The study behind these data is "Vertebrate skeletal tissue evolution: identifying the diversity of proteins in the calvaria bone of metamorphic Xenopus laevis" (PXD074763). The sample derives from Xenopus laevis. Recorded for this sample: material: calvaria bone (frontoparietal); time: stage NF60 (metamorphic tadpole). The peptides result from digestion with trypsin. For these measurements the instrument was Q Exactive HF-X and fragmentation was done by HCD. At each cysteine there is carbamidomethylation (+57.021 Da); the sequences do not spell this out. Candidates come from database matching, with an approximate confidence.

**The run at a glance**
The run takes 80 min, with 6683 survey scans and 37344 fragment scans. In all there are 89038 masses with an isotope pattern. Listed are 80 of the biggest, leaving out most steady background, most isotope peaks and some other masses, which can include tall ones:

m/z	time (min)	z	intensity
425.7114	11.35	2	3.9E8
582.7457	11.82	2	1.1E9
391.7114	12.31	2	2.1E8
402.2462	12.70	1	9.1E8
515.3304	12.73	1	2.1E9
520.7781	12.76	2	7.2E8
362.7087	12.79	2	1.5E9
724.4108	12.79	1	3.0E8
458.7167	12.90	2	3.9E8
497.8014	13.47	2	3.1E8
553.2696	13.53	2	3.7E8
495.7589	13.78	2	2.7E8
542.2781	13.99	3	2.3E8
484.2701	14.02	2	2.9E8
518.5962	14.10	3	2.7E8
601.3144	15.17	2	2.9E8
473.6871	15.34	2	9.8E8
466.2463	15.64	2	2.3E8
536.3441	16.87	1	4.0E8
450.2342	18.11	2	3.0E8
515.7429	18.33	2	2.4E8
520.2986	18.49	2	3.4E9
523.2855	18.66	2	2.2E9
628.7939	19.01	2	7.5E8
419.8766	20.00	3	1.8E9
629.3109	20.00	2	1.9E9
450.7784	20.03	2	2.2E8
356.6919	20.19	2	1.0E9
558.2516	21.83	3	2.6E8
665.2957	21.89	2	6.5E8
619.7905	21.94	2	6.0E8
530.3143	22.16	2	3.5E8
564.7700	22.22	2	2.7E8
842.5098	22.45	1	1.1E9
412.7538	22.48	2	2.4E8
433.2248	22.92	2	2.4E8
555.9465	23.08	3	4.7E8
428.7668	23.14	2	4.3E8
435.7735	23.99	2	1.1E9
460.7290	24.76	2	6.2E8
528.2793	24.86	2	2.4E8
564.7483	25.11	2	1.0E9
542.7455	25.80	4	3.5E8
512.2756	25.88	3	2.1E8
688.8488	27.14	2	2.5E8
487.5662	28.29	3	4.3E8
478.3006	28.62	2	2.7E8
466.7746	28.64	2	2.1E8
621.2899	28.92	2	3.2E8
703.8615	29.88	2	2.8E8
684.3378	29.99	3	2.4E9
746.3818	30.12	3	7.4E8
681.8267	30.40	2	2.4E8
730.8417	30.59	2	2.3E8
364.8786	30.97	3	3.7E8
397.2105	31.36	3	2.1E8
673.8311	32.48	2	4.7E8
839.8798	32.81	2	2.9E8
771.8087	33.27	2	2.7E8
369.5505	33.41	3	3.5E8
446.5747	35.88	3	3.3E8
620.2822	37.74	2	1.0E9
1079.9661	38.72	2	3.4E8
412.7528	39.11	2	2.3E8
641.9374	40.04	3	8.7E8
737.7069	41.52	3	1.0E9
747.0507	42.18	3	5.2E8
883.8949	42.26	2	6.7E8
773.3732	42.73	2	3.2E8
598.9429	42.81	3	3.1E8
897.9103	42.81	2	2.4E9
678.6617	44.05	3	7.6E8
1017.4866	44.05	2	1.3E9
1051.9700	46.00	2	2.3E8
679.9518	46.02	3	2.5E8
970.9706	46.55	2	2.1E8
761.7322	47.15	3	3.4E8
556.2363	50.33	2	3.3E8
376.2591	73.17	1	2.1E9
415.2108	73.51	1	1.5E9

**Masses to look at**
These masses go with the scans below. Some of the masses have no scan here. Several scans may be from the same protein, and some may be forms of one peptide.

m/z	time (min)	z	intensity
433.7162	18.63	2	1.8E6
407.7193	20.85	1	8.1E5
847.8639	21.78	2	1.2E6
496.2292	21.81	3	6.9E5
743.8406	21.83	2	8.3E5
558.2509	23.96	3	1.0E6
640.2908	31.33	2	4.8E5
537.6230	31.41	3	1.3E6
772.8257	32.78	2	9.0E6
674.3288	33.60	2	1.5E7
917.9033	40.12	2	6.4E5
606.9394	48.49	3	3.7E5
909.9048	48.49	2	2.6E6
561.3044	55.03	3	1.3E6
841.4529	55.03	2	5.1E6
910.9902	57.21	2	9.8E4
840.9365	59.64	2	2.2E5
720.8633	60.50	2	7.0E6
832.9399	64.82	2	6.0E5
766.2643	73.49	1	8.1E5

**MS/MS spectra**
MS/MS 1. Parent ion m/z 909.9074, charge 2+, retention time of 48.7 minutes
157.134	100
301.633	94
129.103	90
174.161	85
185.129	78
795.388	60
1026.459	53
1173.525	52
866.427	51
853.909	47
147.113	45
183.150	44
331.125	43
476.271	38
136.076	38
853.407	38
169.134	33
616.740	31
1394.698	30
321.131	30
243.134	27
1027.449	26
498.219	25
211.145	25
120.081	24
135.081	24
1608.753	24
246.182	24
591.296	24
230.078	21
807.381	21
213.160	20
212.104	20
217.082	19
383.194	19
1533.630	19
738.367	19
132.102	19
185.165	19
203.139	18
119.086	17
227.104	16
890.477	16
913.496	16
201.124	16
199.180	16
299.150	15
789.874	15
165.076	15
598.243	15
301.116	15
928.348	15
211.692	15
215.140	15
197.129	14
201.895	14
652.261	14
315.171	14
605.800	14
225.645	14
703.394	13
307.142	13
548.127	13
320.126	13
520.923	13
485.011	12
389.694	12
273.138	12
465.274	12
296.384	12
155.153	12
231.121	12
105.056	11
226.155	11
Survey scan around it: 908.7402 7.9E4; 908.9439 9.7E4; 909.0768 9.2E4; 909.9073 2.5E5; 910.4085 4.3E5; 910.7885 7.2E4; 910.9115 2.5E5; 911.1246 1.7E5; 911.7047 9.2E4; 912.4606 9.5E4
Leading candidate: AITDNMFCAGFDTEVK
How sure: 99%
From: coagulation factor Xa (f10.L, Q6PAG2)
Peak assignments: 147.113 (y(1)), 246.182 (y(2)), 476.271 (y(4)), 591.296 (y(5)), 738.367 (y(6)), 795.388 (y(7)), 866.427 (y(8)), 1026.459 (y(9)), 1173.525 (y(10)), 1533.630 (y(13)), 185.129 (b(2)), 129.103 (y(1)-H2O), 383.194 (b(4)-H2O), 498.219 (b(5)-NH3), 157.134 (a(2)), 320.126 (internal-GFD), 331.125 (internal-TDN), 120.081 (Imm-F)

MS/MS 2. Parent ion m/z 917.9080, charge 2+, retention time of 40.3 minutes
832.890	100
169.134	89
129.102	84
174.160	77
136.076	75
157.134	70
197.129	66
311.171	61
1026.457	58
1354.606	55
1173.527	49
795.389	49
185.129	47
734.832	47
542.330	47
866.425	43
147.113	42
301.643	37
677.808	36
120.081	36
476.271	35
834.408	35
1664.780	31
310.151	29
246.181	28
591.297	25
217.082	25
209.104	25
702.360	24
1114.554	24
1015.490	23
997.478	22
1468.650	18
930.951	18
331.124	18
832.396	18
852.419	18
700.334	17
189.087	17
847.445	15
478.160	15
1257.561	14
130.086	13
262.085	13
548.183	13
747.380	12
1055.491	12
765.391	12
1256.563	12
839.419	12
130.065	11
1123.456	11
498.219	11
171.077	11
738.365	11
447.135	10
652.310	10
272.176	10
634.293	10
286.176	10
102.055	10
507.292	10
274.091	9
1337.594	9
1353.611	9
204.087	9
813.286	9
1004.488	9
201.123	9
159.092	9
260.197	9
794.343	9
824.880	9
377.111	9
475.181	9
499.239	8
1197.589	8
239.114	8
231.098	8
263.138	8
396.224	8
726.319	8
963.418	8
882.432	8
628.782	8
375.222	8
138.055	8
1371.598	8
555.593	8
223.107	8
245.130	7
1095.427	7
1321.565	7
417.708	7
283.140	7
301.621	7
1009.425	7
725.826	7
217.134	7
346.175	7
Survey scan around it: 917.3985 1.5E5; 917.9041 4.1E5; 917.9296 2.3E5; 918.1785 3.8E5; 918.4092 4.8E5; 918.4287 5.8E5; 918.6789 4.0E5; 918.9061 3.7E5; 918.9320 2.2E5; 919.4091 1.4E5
Relative to scan 1, the neutral mass is about 16.00 Da heavier. Shared peaks include that scan's y(2), y(4), y(5), y(6), y(7), y(8), y(9) and y(10).
Leading candidate: AITDNM[+15.9949]FCAGFDTEVK
How sure: 90%
From: coagulation factor Xa (f10.L, Q6PAG2)
Peak assignments: 147.113 (y(1)), 246.181 (y(2)), 375.222 (y(3)), 476.271 (y(4)), 591.297 (y(5)), 738.365 (y(6)), 795.389 (y(7)), 866.425 (y(8)), 1026.457 (y(9)), 1173.527 (y(10)), 185.129 (b(2)), 286.176 (b(3)), 129.102 (y(1)-H2O), 130.086 (y(1)-NH3), 1009.425 (y(9)-NH3), 1256.563 (y(11)-CH4SO), 498.219 (b(5)-NH3), 157.134 (a(2)), 331.124 (internal-TDN), 377.111 (internal-DNM[+15.9949]), 478.160 (internal-TDNM[+15.9949]), 102.055 (Imm-E), 120.081 (Imm-F), 1257.561 (y(11)-CH4SO isotope)

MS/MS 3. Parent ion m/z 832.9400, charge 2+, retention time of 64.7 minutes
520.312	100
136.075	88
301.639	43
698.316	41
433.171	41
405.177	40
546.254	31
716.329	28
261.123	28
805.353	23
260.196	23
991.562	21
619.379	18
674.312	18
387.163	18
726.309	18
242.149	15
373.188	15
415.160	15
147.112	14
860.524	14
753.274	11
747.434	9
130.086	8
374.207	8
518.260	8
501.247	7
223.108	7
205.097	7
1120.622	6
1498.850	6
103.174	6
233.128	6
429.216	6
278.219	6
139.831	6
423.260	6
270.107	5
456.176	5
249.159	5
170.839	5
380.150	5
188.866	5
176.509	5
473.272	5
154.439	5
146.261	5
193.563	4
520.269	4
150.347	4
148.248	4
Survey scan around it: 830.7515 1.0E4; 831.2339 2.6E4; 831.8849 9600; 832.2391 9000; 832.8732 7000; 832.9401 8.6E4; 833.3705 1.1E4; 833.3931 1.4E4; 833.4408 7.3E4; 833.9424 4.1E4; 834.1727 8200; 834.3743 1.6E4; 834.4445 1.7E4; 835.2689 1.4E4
Leading candidate: [-17.0265]-QASYLQMLQVPYIK
How sure: 99%
From: coagulation factor Xa (f10.L, Q6PAG2)
Peak assignments: 147.112 (y(1)), 260.196 (y(2)), 423.260 (y(3)), 520.312 (y(4)), 619.379 (y(5)), 747.434 (y(6)), 860.524 (y(7)), 991.562 (y(8)), 270.107 (b(3)), 433.171 (b(4)), 546.254 (b(5)), 674.312 (b(6)), 805.353 (b(7)), 130.086 (y(1)-NH3), 415.160 (b(4)-H2O), 405.177 (a(4)), 518.260 (a(5)), 233.128 (internal-PY-CO), 242.149 (internal-LQ), 261.123 (internal-PY), 373.188 (internal-LQM), 374.207 (internal-PYI), 473.272 (internal-VPYI), 501.247 (internal-QMLQ), 136.075 (Imm-Y)

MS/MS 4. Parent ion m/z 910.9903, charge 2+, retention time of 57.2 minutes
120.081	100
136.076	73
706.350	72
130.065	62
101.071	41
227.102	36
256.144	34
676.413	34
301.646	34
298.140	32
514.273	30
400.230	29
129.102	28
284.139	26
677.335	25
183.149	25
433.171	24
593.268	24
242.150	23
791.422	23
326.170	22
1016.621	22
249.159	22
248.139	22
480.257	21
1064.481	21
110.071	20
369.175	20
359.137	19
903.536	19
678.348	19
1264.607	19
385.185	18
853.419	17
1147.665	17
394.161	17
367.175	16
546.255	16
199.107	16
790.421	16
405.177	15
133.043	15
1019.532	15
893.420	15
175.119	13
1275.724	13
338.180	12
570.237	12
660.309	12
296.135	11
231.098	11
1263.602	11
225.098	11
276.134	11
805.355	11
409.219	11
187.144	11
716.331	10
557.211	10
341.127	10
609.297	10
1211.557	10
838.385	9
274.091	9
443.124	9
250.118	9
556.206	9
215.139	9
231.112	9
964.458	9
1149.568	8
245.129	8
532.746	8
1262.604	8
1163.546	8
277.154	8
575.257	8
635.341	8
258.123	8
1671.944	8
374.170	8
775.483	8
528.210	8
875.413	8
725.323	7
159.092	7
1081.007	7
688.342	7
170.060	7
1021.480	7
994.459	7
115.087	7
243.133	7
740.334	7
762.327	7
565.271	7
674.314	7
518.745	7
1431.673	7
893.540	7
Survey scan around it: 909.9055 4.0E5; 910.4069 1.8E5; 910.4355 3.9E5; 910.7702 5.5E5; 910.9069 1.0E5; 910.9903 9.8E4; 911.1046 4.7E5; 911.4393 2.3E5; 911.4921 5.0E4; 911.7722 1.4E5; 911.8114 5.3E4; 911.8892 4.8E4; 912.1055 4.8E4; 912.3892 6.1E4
Against scan 3, the neutral mass is about 156.10 Da heavier. Shared peaks include scan 3's b(4), b(5), b(6) and b(7). Moved by the same mass: that scan's y(4) to 676.413 (y(5) here), y(5) to 775.483 (y(6) here), y(6) to 903.536 (y(7) here), y(7) to 1016.621 (y(8) here), y(8) to 1147.665 (y(9) here).
Leading candidate: [-17.0265]-QASYLQMLQVPYIKR
How sure: 99%
From: coagulation factor Xa (f10.L, Q6PAG2)
Peak assignments: 175.119 (y(1)), 676.413 (y(5)), 775.483 (y(6)), 903.536 (y(7)), 1016.621 (y(8)), 1147.665 (y(9)), 1275.724 (y(10)), 433.171 (b(4)), 546.255 (b(5)), 674.314 (b(6)), 805.355 (b(7)), 405.177 (a(4)), 101.071 (Imm-Q), 136.076 (Imm-Y)

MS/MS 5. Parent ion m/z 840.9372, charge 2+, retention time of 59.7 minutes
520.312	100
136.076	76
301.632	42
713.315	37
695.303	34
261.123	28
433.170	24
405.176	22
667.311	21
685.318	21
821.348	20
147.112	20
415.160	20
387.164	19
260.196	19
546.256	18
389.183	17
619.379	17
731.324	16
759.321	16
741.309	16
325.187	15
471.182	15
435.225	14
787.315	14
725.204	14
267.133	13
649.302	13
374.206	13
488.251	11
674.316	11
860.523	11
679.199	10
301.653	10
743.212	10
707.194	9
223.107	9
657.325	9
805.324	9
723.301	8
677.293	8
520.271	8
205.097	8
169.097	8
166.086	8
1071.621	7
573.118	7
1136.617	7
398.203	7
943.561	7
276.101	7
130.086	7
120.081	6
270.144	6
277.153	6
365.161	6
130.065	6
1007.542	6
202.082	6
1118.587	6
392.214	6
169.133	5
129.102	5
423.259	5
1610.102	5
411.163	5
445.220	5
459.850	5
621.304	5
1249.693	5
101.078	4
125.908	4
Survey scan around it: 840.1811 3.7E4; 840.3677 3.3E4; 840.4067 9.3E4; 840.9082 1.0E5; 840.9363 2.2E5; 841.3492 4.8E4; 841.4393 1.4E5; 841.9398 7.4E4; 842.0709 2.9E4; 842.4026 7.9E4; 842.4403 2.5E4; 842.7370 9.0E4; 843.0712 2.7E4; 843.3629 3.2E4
Against scan 3, this peptide measures about 15.99 Da heavier. Shared peaks include scan 3's b(5), b(6), y(1), y(2), y(3), y(4), y(5) and y(7). Moved by the same mass: that scan's b(7) to 821.348.
Leading candidate: [-17.0265]-QASYLQM[+15.9949]LQVPYIK
How sure: 99%
From: coagulation factor Xa (f10.L, Q6PAG2)
Peak assignments: 147.112 (y(1)), 260.196 (y(2)), 423.259 (y(3)), 520.312 (y(4)), 619.379 (y(5)), 860.523 (y(7)), 433.170 (b(4)), 546.256 (b(5)), 674.316 (b(6)), 821.348 (b(7)), 129.102 (y(1)-H2O), 130.086 (y(1)-NH3), 943.561 (y(8)-CH4SO), 1071.621 (y(9)-CH4SO), 1118.587 (y(9)-NH3), 415.160 (b(4)-H2O), 405.176 (a(4)), 325.187 (internal-QVP), 374.206 (internal-PYI), 389.183 (internal-LQM[+15.9949]), 435.225 (internal-ASYL), 488.251 (internal-M[+15.9949]LQV), 136.076 (Imm-Y)

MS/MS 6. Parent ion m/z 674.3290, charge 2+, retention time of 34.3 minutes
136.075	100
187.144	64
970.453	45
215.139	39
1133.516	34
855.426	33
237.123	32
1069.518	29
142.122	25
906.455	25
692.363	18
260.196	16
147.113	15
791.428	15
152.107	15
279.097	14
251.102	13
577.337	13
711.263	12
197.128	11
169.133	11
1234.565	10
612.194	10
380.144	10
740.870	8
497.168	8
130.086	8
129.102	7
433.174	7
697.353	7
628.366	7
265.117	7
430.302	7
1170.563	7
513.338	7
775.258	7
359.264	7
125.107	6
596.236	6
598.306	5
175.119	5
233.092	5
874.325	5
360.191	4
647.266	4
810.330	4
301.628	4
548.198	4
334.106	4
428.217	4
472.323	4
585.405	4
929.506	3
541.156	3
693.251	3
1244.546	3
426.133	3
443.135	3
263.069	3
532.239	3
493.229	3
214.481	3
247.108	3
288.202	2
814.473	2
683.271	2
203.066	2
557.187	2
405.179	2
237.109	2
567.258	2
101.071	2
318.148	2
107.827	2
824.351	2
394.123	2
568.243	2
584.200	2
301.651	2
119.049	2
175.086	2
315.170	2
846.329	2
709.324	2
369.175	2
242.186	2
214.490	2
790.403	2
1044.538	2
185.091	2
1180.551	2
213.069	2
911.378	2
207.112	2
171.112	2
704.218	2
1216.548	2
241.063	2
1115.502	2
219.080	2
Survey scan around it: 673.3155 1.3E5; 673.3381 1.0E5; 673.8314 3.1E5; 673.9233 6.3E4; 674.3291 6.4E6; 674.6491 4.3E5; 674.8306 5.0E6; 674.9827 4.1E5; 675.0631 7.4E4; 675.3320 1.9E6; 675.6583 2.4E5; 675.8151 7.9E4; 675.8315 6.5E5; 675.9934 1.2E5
Leading candidate: LTYDYDM[+15.9949]AVIK
How sure: 99%
From: coagulation factor Xa (f10.L, Q6PAG2)
Peak assignments: 147.113 (y(1)), 260.196 (y(2)), 359.264 (y(3)), 430.302 (y(4)), 577.337 (y(5)), 692.363 (y(6)), 855.426 (y(7)), 428.217 (y(7)++), 970.453 (y(8)), 1133.516 (y(9)), 567.258 (y(9)++), 1234.565 (y(10)), 215.139 (b(2)), 493.229 (b(4)), 129.102 (y(1)-H2O), 130.086 (y(1)-NH3), 242.186 (y(2)-H2O), 513.338 (y(5)-CH4SO), 628.366 (y(6)-CH4SO), 791.428 (y(7)-CH4SO), 906.455 (y(8)-CH4SO), 1069.518 (y(9)-CH4SO), 1115.502 (y(9)-H2O), 1170.563 (y(10)-CH4SO), 1216.548 (y(10)-H2O), 197.128 (b(2)-H2O), 360.191 (b(3)-H2O), 187.144 (a(2)), 171.112 (internal-AV), 219.080 (internal-M[+15.9949]A), 237.123 (internal-TY-CO), 247.108 (internal-TY-H2O), 251.102 (internal-YD-CO), 263.069 (internal-DM[+15.9949]), 265.117 (internal-TY), 279.097 (internal-YD), 318.148 (internal-M[+15.9949]AV), 334.106 (internal-DM[+15.9949]A), 380.144 (internal-TYD), 394.123 (internal-DYD), 426.133 (internal-YDM[+15.9949]), 433.174 (internal-DM[+15.9949]AV), 497.168 (internal-YDM[+15.9949]A), 541.156 (internal-DYDM[+15.9949]), 557.187 (internal-YDYD), 136.075 (Imm-Y)

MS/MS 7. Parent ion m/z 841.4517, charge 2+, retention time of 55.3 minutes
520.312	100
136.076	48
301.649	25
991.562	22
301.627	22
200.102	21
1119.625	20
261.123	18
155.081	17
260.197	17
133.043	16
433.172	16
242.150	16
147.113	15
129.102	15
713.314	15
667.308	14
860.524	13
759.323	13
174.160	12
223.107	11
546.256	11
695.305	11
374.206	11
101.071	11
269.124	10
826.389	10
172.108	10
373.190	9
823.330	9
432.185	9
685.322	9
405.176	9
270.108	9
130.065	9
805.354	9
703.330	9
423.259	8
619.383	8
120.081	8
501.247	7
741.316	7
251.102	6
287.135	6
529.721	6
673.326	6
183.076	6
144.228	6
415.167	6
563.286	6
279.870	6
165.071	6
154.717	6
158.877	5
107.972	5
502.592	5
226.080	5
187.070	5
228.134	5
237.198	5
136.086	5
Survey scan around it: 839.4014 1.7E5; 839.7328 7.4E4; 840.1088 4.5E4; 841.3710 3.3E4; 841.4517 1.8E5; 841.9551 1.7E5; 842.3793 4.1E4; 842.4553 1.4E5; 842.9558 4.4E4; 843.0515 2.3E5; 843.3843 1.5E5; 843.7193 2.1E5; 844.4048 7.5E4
Against scan 3, this peptide measures about 17.02 Da heavier. Shared peaks include that scan's y(1), y(2), y(3), y(4), y(5), y(7) and y(8). Shifted by that mass: scan 3's b(3) to 287.135, b(5) to 563.286.
Leading candidate: QASYLQMLQVPYIK
How sure: 99%
From: coagulation factor Xa (f10.L, Q6PAG2)
Peak assignments: 147.113 (y(1)), 260.197 (y(2)), 423.259 (y(3)), 520.312 (y(4)), 619.383 (y(5)), 860.524 (y(7)), 991.562 (y(8)), 1119.625 (y(9)), 200.102 (b(2)), 287.135 (b(3)), 563.286 (b(5)), 129.102 (y(1)-H2O), 183.076 (b(2)-NH3), 269.124 (b(3)-H2O), 270.108 (b(3)-NH3), 432.185 (b(4)-H2O), 433.172 (b(4)-NH3), 546.256 (b(5)-NH3), 673.326 (b(6)-H2O), 805.354 (b(7)-NH3), 101.071 (a(1)), 172.108 (a(2)), 223.107 (internal-SY-CO), 228.134 (internal-QV), 242.150 (internal-LQ), 251.102 (internal-SY), 261.123 (internal-PY), 373.190 (internal-LQM), 374.206 (internal-PYI), 501.247 (internal-QMLQ), 136.076 (Imm-Y)

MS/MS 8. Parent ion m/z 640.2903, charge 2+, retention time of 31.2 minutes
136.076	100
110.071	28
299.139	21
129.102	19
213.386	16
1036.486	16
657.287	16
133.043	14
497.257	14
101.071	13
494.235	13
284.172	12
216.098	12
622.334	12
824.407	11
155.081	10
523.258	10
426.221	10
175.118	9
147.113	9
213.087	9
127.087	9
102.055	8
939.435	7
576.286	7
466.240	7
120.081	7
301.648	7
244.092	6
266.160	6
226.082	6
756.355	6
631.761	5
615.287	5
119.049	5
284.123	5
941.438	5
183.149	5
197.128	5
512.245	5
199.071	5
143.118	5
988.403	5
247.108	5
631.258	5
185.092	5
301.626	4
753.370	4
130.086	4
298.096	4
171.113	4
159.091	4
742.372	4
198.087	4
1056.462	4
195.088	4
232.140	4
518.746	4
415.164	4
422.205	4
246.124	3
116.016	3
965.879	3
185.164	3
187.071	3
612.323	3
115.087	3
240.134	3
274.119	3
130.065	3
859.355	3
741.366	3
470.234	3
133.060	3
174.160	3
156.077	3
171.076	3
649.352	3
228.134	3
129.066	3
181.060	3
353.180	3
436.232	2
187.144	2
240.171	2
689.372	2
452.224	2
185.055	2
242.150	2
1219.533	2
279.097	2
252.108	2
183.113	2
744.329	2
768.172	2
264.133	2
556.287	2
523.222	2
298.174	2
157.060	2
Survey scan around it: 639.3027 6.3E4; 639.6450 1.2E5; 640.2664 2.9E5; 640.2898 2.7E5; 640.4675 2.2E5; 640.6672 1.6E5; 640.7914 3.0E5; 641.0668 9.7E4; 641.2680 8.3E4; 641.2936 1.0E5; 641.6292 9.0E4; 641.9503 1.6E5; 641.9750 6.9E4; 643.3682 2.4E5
Leading candidate: NEPDAMVSGFGR
How sure: 99%
From: coagulation factor Xa (f10.L, Q6PAG2)
Peak assignments: 175.118 (y(1)), 232.140 (y(2)), 436.232 (y(4)), 523.258 (y(5)), 622.334 (y(6)), 753.370 (y(7)), 824.407 (y(8)), 939.435 (y(9)), 1036.486 (y(10)), 518.746 (y(10)++), 244.092 (b(2)), 226.082 (b(2)-H2O), 216.098 (a(2)), 102.055 (Imm-E), 120.081 (Imm-F)

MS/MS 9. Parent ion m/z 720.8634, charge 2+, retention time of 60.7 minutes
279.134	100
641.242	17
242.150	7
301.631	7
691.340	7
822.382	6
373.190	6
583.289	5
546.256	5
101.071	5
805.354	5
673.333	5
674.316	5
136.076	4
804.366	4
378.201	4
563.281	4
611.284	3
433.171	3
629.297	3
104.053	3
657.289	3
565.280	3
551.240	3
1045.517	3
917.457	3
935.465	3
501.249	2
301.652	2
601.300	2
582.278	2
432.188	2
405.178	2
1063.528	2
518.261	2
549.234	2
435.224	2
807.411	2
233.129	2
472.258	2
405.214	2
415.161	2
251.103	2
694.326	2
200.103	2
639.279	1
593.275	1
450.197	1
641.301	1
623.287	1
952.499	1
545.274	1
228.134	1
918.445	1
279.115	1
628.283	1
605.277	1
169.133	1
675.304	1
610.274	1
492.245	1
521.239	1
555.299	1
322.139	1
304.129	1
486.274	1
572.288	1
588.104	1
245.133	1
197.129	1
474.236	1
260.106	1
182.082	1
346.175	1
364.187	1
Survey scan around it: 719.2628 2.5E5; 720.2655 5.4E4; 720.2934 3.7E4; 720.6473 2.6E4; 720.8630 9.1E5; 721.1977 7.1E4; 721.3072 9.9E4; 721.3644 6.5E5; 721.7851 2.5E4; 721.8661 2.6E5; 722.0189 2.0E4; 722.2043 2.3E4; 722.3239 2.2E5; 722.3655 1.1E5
Against scan 7, this peptide measures about 241.18 Da lighter. The peaks in common include scan 7's b(2) and b(5). Shifted by that mass: scan 7's y(3) to 182.082 (y(1) here), y(4) to 279.134 (y(2) here), y(5) to 378.201 (y(3) here).
Leading candidate: QASYLQMLQVPY
How sure: 99%
From: coagulation factor Xa (f10.L, Q6PAG2)
Peak assignments: 182.082 (y(1)), 279.134 (y(2)), 378.201 (y(3)), 200.103 (b(2)), 450.197 (b(4)), 563.281 (b(5)), 691.340 (b(6)), 822.382 (b(7)), 935.465 (b(8)), 1063.528 (b(9)), 432.188 (b(4)-H2O), 433.171 (b(4)-NH3), 545.274 (b(5)-H2O), 546.256 (b(5)-NH3), 673.333 (b(6)-H2O), 674.316 (b(6)-NH3), 804.366 (b(7)-H2O), 805.354 (b(7)-NH3), 917.457 (b(8)-H2O), 918.445 (b(8)-NH3), 1045.517 (b(9)-H2O), 101.071 (a(1)), 169.133 (internal-VP-CO), 197.129 (internal-VP), 228.134 (internal-QV), 242.150 (internal-LQ), 245.133 (internal-ML), 251.103 (internal-SY), 260.106 (internal-QM), 304.129 (internal-ASY-H2O), 322.139 (internal-ASY), 346.175 (internal-SYL-H2O), 364.187 (internal-SYL), 373.190 (internal-LQM), 405.214 (internal-YLQ), 435.224 (internal-ASYL), 472.258 (internal-MLQV), 486.274 (internal-LQML), 492.245 (internal-SYLQ), 501.249 (internal-QMLQ), 104.053 (Imm-M), 136.076 (Imm-Y)

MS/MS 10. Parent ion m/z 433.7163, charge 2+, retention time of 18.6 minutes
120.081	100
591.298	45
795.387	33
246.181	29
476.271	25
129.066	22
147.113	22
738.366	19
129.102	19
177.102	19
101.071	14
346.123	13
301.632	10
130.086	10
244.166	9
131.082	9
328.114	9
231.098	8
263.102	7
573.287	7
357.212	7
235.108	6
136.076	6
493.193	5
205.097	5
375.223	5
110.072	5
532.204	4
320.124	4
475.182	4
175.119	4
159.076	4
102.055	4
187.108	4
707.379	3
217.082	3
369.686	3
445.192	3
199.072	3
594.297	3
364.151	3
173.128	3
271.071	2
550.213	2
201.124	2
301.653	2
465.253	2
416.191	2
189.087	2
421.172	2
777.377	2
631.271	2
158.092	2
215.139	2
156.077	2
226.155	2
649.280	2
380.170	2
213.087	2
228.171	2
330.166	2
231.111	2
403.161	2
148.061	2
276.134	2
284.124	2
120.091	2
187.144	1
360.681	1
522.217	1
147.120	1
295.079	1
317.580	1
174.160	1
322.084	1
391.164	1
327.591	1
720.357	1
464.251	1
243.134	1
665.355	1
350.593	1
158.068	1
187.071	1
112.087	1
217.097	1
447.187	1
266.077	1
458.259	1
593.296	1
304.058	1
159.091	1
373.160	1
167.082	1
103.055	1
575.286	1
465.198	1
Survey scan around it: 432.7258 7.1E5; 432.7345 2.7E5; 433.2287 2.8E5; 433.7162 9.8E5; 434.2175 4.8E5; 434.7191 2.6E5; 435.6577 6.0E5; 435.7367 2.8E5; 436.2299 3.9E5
Relative to scan 1, the neutral mass is about 952.38 Da lighter. Recurring here: scan 1's y(1), y(2), y(4), y(5), y(6) and y(7).
Leading candidate: AGFDTEVK
How sure: 99%
From: coagulation factor Xa (f10.L, Q6PAG2)
Peak assignments: 147.113 (y(1)), 246.181 (y(2)), 375.223 (y(3)), 476.271 (y(4)), 591.298 (y(5)), 738.366 (y(6)), 369.686 (y(6)++), 795.387 (y(7)), 129.066 (b(2)), 276.134 (b(3)), 391.164 (b(4)), 129.102 (y(1)-H2O), 130.086 (y(1)-NH3), 228.171 (y(2)-H2O), 357.212 (y(3)-H2O), 458.259 (y(4)-H2O), 573.287 (y(5)-H2O), 720.357 (y(6)-H2O), 360.681 (y(6)-H2O++), 777.377 (y(7)-H2O), 101.071 (a(2)), 177.102 (internal-GF-CO), 189.087 (internal-DT-CO), 199.072 (internal-DT-H2O), 205.097 (internal-GF), 213.087 (internal-TE-H2O), 217.082 (internal-DT), 231.098 (internal-TE), 235.108 (internal-FD-CO), 263.102 (internal-FD), 320.124 (internal-GFD), 328.114 (internal-DTE-H2O), 330.166 (internal-TEV), 346.123 (internal-DTE), 364.151 (internal-FDT), 421.172 (internal-GFDT), 445.192 (internal-DTEV), 493.193 (internal-FDTE), 102.055 (Imm-E), 120.081 (Imm-F)

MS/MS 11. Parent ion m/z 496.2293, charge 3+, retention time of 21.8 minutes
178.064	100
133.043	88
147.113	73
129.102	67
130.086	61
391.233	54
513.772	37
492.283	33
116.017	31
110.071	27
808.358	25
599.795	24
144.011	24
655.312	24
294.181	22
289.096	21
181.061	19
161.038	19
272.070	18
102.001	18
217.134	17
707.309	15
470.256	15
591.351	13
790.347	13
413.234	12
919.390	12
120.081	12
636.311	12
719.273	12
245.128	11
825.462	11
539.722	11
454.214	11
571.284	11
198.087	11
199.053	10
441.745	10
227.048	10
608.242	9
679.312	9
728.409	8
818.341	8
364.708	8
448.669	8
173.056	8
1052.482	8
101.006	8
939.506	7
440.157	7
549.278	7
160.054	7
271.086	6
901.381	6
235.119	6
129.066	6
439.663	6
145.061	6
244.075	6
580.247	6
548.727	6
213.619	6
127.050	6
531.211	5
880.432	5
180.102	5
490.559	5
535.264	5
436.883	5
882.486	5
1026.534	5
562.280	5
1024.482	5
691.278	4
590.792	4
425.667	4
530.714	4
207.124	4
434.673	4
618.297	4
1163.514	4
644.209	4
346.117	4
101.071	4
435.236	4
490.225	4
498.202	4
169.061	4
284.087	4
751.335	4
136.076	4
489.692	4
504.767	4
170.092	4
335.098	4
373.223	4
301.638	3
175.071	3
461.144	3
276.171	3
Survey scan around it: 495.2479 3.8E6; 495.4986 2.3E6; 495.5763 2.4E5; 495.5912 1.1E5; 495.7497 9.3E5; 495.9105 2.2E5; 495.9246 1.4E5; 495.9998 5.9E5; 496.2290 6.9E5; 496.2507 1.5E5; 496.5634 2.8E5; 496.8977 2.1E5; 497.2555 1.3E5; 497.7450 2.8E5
Leading candidate: CQGDSGGPHVTPFK
How sure: 99%
From: coagulation factor Xa (f10.L, Q6PAG2)
Peak assignments: 147.113 (y(1)), 294.181 (y(2)), 391.233 (y(3)), 492.283 (y(4)), 591.351 (y(5)), 728.409 (y(6)), 364.708 (y(6)++), 825.462 (y(7)), 413.234 (y(7)++), 882.486 (y(8)), 441.745 (y(8)++), 939.506 (y(9)), 470.256 (y(9)++), 1026.534 (y(10)), 513.772 (y(10)++), 571.284 (y(11)++), 599.795 (y(12)++), 289.096 (b(2)), 346.117 (b(3)), 461.144 (b(4)), 448.669 (b(9)++), 498.202 (b(10)++), 548.727 (b(11)++), 129.102 (y(1)-H2O), 130.086 (y(1)-NH3), 276.171 (y(2)-H2O), 373.223 (y(3)-H2O), 504.767 (y(10)-H2O++), 562.280 (y(11)-H2O++), 590.792 (y(12)-H2O++), 655.312 (y(13)-NH3++), 271.086 (b(2)-H2O), 272.070 (b(2)-NH3), 644.209 (b(7)-H2O), 439.663 (b(9)-H2O++), 440.157 (b(9)-NH3++), 489.692 (b(10)-NH3++), 539.722 (b(11)-H2O++), 133.043 (a(1)), 490.225 (p-H2O+++), 490.559 (p-NH3+++), 127.050 (internal-SG-H2O), 145.061 (internal-SG), 173.056 (internal-GD), 207.124 (internal-PH-CO), 217.134 (internal-PF-CO), 235.119 (internal-PH), 245.128 (internal-PF), 435.236 (internal-PHVT), 101.071 (Imm-Q), 110.071 (Imm-H), 120.081 (Imm-F)

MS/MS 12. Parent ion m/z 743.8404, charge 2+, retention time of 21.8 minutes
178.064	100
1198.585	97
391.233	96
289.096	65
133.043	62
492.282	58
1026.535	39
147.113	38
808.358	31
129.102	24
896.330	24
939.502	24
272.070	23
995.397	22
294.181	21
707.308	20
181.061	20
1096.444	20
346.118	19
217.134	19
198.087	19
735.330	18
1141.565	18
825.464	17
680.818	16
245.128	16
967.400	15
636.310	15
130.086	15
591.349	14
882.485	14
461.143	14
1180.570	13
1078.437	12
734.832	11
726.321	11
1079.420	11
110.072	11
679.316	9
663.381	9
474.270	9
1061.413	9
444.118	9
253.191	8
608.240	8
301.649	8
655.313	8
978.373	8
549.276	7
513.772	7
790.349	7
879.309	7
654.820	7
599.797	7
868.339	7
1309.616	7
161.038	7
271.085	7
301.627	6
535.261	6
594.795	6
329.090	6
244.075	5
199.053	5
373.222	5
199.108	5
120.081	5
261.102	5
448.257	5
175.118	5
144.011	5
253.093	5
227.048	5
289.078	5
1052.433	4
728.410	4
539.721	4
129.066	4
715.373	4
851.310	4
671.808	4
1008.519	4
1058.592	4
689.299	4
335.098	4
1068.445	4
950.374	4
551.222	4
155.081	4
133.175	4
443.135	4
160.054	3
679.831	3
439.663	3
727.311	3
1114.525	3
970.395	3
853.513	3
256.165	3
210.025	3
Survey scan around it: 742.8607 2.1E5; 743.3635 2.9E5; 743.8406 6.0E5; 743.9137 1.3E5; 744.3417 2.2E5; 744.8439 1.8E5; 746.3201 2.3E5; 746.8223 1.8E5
Same neutral mass as scan 11, in a different charge state and at about the same time. Recurring here: that scan's y(5), y(6), y(7), y(8), y(9), y(10), y(10)++ and y(12)++.
Leading candidate: CQGDSGGPHVTPFK
How sure: 99%
From: coagulation factor Xa (f10.L, Q6PAG2)
Peak assignments: 147.113 (y(1)), 294.181 (y(2)), 391.233 (y(3)), 492.282 (y(4)), 591.349 (y(5)), 728.410 (y(6)), 825.464 (y(7)), 882.485 (y(8)), 939.502 (y(9)), 1026.535 (y(10)), 513.772 (y(10)++), 1141.565 (y(11)), 1198.585 (y(12)), 599.797 (y(12)++), 289.096 (b(2)), 346.118 (b(3)), 461.143 (b(4)), 896.330 (b(9)), 995.397 (b(10)), 1096.444 (b(11)), 129.102 (y(1)-H2O), 130.086 (y(1)-NH3), 373.222 (y(3)-H2O), 474.270 (y(4)-H2O), 1008.519 (y(10)-H2O), 1180.570 (y(12)-H2O), 1309.616 (y(13)-NH3), 654.820 (y(13)-H2O++), 655.313 (y(13)-NH3++), 271.085 (b(2)-H2O), 272.070 (b(2)-NH3), 329.090 (b(3)-NH3), 443.135 (b(4)-H2O), 444.118 (b(4)-NH3), 879.309 (b(9)-NH3), 439.663 (b(9)-H2O++), 978.373 (b(10)-NH3), 1078.437 (b(11)-H2O), 1079.420 (b(11)-NH3), 539.721 (b(11)-H2O++), 133.043 (a(1)), 261.102 (a(2)), 868.339 (a(9)), 967.400 (a(10)), 1068.445 (a(11)), 734.832 (p-H2O++), 735.330 (p-NH3++), 155.081 (internal-GP), 199.108 (internal-TP), 217.134 (internal-PF-CO), 245.128 (internal-PF), 110.072 (Imm-H), 120.081 (Imm-F)

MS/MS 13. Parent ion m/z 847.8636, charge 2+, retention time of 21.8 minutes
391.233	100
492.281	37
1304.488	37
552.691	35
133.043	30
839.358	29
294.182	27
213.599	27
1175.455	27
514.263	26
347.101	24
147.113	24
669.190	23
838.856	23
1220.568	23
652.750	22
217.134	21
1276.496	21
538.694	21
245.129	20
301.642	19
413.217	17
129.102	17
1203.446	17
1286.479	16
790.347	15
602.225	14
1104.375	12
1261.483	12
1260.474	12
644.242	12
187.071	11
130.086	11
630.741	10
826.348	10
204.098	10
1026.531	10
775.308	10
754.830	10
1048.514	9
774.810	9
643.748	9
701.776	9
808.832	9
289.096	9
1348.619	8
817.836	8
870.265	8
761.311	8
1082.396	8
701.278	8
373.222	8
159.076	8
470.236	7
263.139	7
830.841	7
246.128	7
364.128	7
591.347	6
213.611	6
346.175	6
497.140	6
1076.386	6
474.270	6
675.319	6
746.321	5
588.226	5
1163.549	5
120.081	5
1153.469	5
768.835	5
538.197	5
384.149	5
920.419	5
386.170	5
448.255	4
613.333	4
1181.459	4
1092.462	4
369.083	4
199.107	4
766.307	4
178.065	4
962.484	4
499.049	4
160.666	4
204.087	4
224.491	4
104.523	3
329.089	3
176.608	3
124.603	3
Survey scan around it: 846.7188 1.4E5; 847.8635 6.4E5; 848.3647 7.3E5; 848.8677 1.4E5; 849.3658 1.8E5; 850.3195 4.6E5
Relative to scan 12, the neutral mass is about 208.05 Da heavier. Shared peaks include scan 12's y(1), y(2), y(3), y(4), y(5) and y(10). Shifted by that mass: that scan's b(4) to 669.190 (b(6) here), b(9) to 1104.375 (b(11) here), b(10) to 1203.446 (b(12) here), b(11) to 1304.488 (b(13) here).
Leading candidate: DACQGDSGGPHVTPFK + a sodium ion in place of a proton (+21.982 Da) (site open)
How sure: 90%
From: coagulation factor Xa (f10.L, Q6PAG2)
Peak assignments: 147.113 (y(1)), 294.182 (y(2)), 391.233 (y(3)), 492.281 (y(4)), 591.347 (y(5)), 1026.531 (y(10)), 1163.549 (y(11)), 1220.568 (y(12)), 1348.619 (y(13)), 754.830 (y(14)++), 790.347 (y(15)++), 187.071 (b(2)), 347.101 (b(3)), 669.190 (b(6)), 870.265 (b(9)), 1104.375 (b(11)), 552.691 (b(11)++), 1203.446 (b(12)), 602.225 (b(12)++), 1304.488 (b(13)), 652.750 (b(13)++), 701.278 (b(14)++), 774.810 (b(15)++), 129.102 (y(1)-H2O), 130.086 (y(1)-NH3), 373.222 (y(3)-H2O), 474.270 (y(4)-H2O), 746.321 (y(14)-NH3++), 329.089 (b(3)-H2O), 1286.479 (b(13)-H2O), 643.748 (b(13)-H2O++), 644.242 (b(13)-NH3++), 159.076 (a(2)), 1076.386 (a(11)), 1175.455 (a(12)), 1276.496 (a(13)), 838.856 (p-H2O++), 199.107 (internal-TP), 217.134 (internal-PF-CO), 245.129 (internal-PF), 289.096 (internal-CQ), 346.175 (internal-TPF), 120.081 (Imm-F), 133.043 (Imm-C(cam)), 701.776 (b(14)++ isotope), 775.308 (b(15)++ isotope), 839.358 (p-H2O++ isotope)

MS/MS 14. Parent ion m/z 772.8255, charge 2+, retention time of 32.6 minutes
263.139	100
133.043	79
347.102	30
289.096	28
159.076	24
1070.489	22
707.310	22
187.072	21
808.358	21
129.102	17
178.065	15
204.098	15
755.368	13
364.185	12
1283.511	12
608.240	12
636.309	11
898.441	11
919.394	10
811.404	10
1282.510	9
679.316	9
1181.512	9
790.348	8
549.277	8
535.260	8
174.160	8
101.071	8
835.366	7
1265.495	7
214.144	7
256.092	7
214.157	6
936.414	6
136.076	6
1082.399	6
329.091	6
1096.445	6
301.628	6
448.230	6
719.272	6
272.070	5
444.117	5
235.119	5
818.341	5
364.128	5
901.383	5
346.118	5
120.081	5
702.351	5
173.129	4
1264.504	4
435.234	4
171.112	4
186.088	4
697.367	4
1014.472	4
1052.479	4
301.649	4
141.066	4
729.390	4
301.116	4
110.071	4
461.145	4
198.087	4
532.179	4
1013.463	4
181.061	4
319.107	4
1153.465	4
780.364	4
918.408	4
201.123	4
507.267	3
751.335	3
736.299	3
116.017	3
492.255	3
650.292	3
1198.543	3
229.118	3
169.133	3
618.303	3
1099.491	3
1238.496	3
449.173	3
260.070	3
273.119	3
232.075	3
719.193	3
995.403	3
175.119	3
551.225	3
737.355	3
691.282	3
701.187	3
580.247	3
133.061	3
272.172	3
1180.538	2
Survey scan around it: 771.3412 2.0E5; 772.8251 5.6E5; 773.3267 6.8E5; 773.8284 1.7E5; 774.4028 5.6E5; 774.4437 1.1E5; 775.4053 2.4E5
Relative to scan 13, this peptide measures about 150.08 Da lighter. Recurring here: that scan's b(2) and b(3). Moved by the same mass: that scan's y(11) to 1013.463 (y(10) here), y(12) to 1070.489 (y(11) here), y(13) to 1198.543 (y(12) here).
Leading candidate: DACQGDSGGPHVTPF
How sure: 99%
From: coagulation factor Xa (f10.L, Q6PAG2)
Peak assignments: 263.139 (y(2)), 364.185 (y(3)), 697.367 (y(6)), 811.404 (y(8)), 898.441 (y(9)), 1013.463 (y(10)), 1070.489 (y(11)), 1198.543 (y(12)), 187.072 (b(2)), 347.102 (b(3)), 532.179 (b(5)), 1082.399 (b(11)), 1282.510 (b(13)), 1052.479 (y(11)-H2O), 1180.538 (y(12)-H2O), 1181.512 (y(12)-NH3), 329.091 (b(3)-H2O), 1264.504 (b(13)-H2O), 1265.495 (b(13)-NH3), 159.076 (a(2)), 319.107 (a(3)), 301.116 (internal-QGD), 346.118 (internal-CQG), 435.234 (internal-PHVT), 461.145 (internal-CQGD), 101.071 (Imm-Q), 110.071 (Imm-H), 120.081 (Imm-F), 133.043 (Imm-C(cam)), 1014.472 (y(10) isotope), 1283.511 (b(13) isotope)

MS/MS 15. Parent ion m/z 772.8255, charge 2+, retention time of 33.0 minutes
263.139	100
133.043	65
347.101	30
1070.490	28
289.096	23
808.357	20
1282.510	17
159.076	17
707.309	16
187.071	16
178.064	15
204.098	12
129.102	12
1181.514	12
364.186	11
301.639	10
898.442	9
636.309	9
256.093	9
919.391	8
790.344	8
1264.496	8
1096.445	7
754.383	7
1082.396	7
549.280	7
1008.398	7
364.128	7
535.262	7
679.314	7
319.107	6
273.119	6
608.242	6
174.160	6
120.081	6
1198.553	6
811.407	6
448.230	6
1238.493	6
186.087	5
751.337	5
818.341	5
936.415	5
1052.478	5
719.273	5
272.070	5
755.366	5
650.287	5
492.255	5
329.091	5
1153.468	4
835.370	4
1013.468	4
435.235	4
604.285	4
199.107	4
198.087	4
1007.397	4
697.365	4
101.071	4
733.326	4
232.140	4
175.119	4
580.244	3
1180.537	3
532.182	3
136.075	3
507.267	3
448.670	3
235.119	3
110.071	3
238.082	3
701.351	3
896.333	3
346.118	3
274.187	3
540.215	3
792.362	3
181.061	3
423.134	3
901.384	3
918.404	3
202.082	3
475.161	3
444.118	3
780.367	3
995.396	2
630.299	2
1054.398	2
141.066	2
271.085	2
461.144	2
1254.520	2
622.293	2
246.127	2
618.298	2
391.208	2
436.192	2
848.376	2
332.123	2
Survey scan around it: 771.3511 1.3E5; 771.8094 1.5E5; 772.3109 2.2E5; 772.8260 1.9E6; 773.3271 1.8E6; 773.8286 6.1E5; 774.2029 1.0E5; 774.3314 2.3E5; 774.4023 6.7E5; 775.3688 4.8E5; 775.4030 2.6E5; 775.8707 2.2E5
The same precursor as scan 14 and at about the same time. The peaks in common include scan 14's y(2), y(3), y(6), y(8), y(9), y(10), y(11) and y(12).
Leading candidate: DACQGDSGGPHVTPF
How sure: 99%
From: coagulation factor Xa (f10.L, Q6PAG2)
Peak assignments: 263.139 (y(2)), 364.186 (y(3)), 697.365 (y(6)), 754.383 (y(7)), 811.407 (y(8)), 898.442 (y(9)), 1013.468 (y(10)), 1070.490 (y(11)), 1198.553 (y(12)), 187.071 (b(2)), 347.101 (b(3)), 475.161 (b(4)), 532.182 (b(5)), 1082.396 (b(11)), 1282.510 (b(13)), 1052.478 (y(11)-H2O), 1180.537 (y(12)-H2O), 1181.514 (y(12)-NH3), 329.091 (b(3)-H2O), 1264.496 (b(13)-H2O), 159.076 (a(2)), 319.107 (a(3)), 1054.398 (a(11)), 1254.520 (a(13)), 186.087 (internal-QG), 199.107 (internal-TP), 202.082 (internal-SGG), 235.119 (internal-PH), 289.096 (internal-CQ), 346.118 (internal-CQG), 391.208 (internal-GPHV), 435.235 (internal-PHVT), 461.144 (internal-CQGD), 101.071 (Imm-Q), 110.071 (Imm-H), 120.081 (Imm-F), 133.043 (Imm-C(cam))

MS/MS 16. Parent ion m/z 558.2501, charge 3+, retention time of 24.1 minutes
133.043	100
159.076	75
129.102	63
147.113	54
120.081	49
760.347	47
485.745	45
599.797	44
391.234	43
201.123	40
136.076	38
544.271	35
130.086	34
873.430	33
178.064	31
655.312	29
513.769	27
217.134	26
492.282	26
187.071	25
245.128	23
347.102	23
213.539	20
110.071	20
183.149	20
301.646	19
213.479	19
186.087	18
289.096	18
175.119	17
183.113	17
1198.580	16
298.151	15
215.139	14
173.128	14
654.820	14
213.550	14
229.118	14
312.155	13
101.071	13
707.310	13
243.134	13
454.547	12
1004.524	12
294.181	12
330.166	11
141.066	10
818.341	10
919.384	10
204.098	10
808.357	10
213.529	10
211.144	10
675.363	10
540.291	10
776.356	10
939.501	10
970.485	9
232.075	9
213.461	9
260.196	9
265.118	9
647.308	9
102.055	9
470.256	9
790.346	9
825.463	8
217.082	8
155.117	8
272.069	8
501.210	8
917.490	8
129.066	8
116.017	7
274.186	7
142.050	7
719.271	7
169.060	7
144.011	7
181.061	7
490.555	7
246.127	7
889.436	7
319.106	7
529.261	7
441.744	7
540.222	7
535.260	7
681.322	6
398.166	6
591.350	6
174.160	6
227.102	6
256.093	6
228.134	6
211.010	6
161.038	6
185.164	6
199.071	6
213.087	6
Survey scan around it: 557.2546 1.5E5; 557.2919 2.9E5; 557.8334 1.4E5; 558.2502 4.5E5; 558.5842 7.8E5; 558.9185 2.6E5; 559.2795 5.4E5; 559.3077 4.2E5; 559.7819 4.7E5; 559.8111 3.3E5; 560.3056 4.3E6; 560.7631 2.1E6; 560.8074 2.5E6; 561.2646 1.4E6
Against scan 13, this peptide measures about 21.98 Da lighter. Recurring here: scan 13's b(2), b(3), y(1), y(2), y(3), y(4) and y(5). Shifted by that mass: scan 13's y(12) to 1198.580.
Leading candidate: DACQGDSGGPHVTPFK
How sure: 99%
From: coagulation factor Xa (f10.L, Q6PAG2)
Peak assignments: 147.113 (y(1)), 294.181 (y(2)), 391.234 (y(3)), 492.282 (y(4)), 591.350 (y(5)), 825.463 (y(7)), 441.744 (y(8)++), 939.501 (y(9)), 470.256 (y(9)++), 513.769 (y(10)++), 1198.580 (y(12)), 599.797 (y(12)++), 187.071 (b(2)), 347.102 (b(3)), 129.102 (y(1)-H2O), 130.086 (y(1)-NH3), 654.820 (y(13)-H2O++), 655.312 (y(13)-NH3++), 169.060 (b(2)-H2O), 159.076 (a(2)), 319.106 (a(3)), 101.071 (Imm-Q), 110.071 (Imm-H), 120.081 (Imm-F), 133.043 (Imm-C(cam))

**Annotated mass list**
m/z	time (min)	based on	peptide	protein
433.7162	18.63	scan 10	AGFDTEVK	f10.L
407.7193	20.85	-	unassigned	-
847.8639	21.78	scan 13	DACQGDSGGPHVTPFK, carrying a sodium ion in place of a proton (+21.982 Da) at an undetermined site	f10.L
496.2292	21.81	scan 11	CQGDSGGPHVTPFK	f10.L
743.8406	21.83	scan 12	CQGDSGGPHVTPFK	f10.L
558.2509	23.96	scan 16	DACQGDSGGPHVTPFK	f10.L
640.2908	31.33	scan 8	NEPDAMVSGFGR	f10.L
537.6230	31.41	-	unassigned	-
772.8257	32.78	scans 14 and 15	DACQGDSGGPHVTPF	f10.L
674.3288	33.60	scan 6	LTYDYDM[+15.9949]AVIK	f10.L
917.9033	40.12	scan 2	AITDNM[+15.9949]FCAGFDTEVK	f10.L
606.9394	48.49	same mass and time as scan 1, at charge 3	AITDNMFCAGFDTEVK	f10.L
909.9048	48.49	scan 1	AITDNMFCAGFDTEVK	f10.L
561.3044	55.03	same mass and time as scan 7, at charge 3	QASYLQMLQVPYIK	f10.L
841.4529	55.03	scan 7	QASYLQMLQVPYIK	f10.L
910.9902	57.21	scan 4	[-17.0265]-QASYLQMLQVPYIKR	f10.L
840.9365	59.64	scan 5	[-17.0265]-QASYLQM[+15.9949]LQVPYIK	f10.L
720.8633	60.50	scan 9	QASYLQMLQVPY	f10.L
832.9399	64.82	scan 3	[-17.0265]-QASYLQMLQVPYIK	f10.L
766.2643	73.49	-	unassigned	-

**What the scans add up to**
- Scans 1, 2, 3, 4, 5, 6, 7, 8, 9, 10, 11, 12, 13, 14, 15 and 16: 10 peptides of coagulation factor Xa (f10.L, Q6PAG2). These scans cover residues 308-318, 346-357, 364-378 and 388-419 of its 462 residues.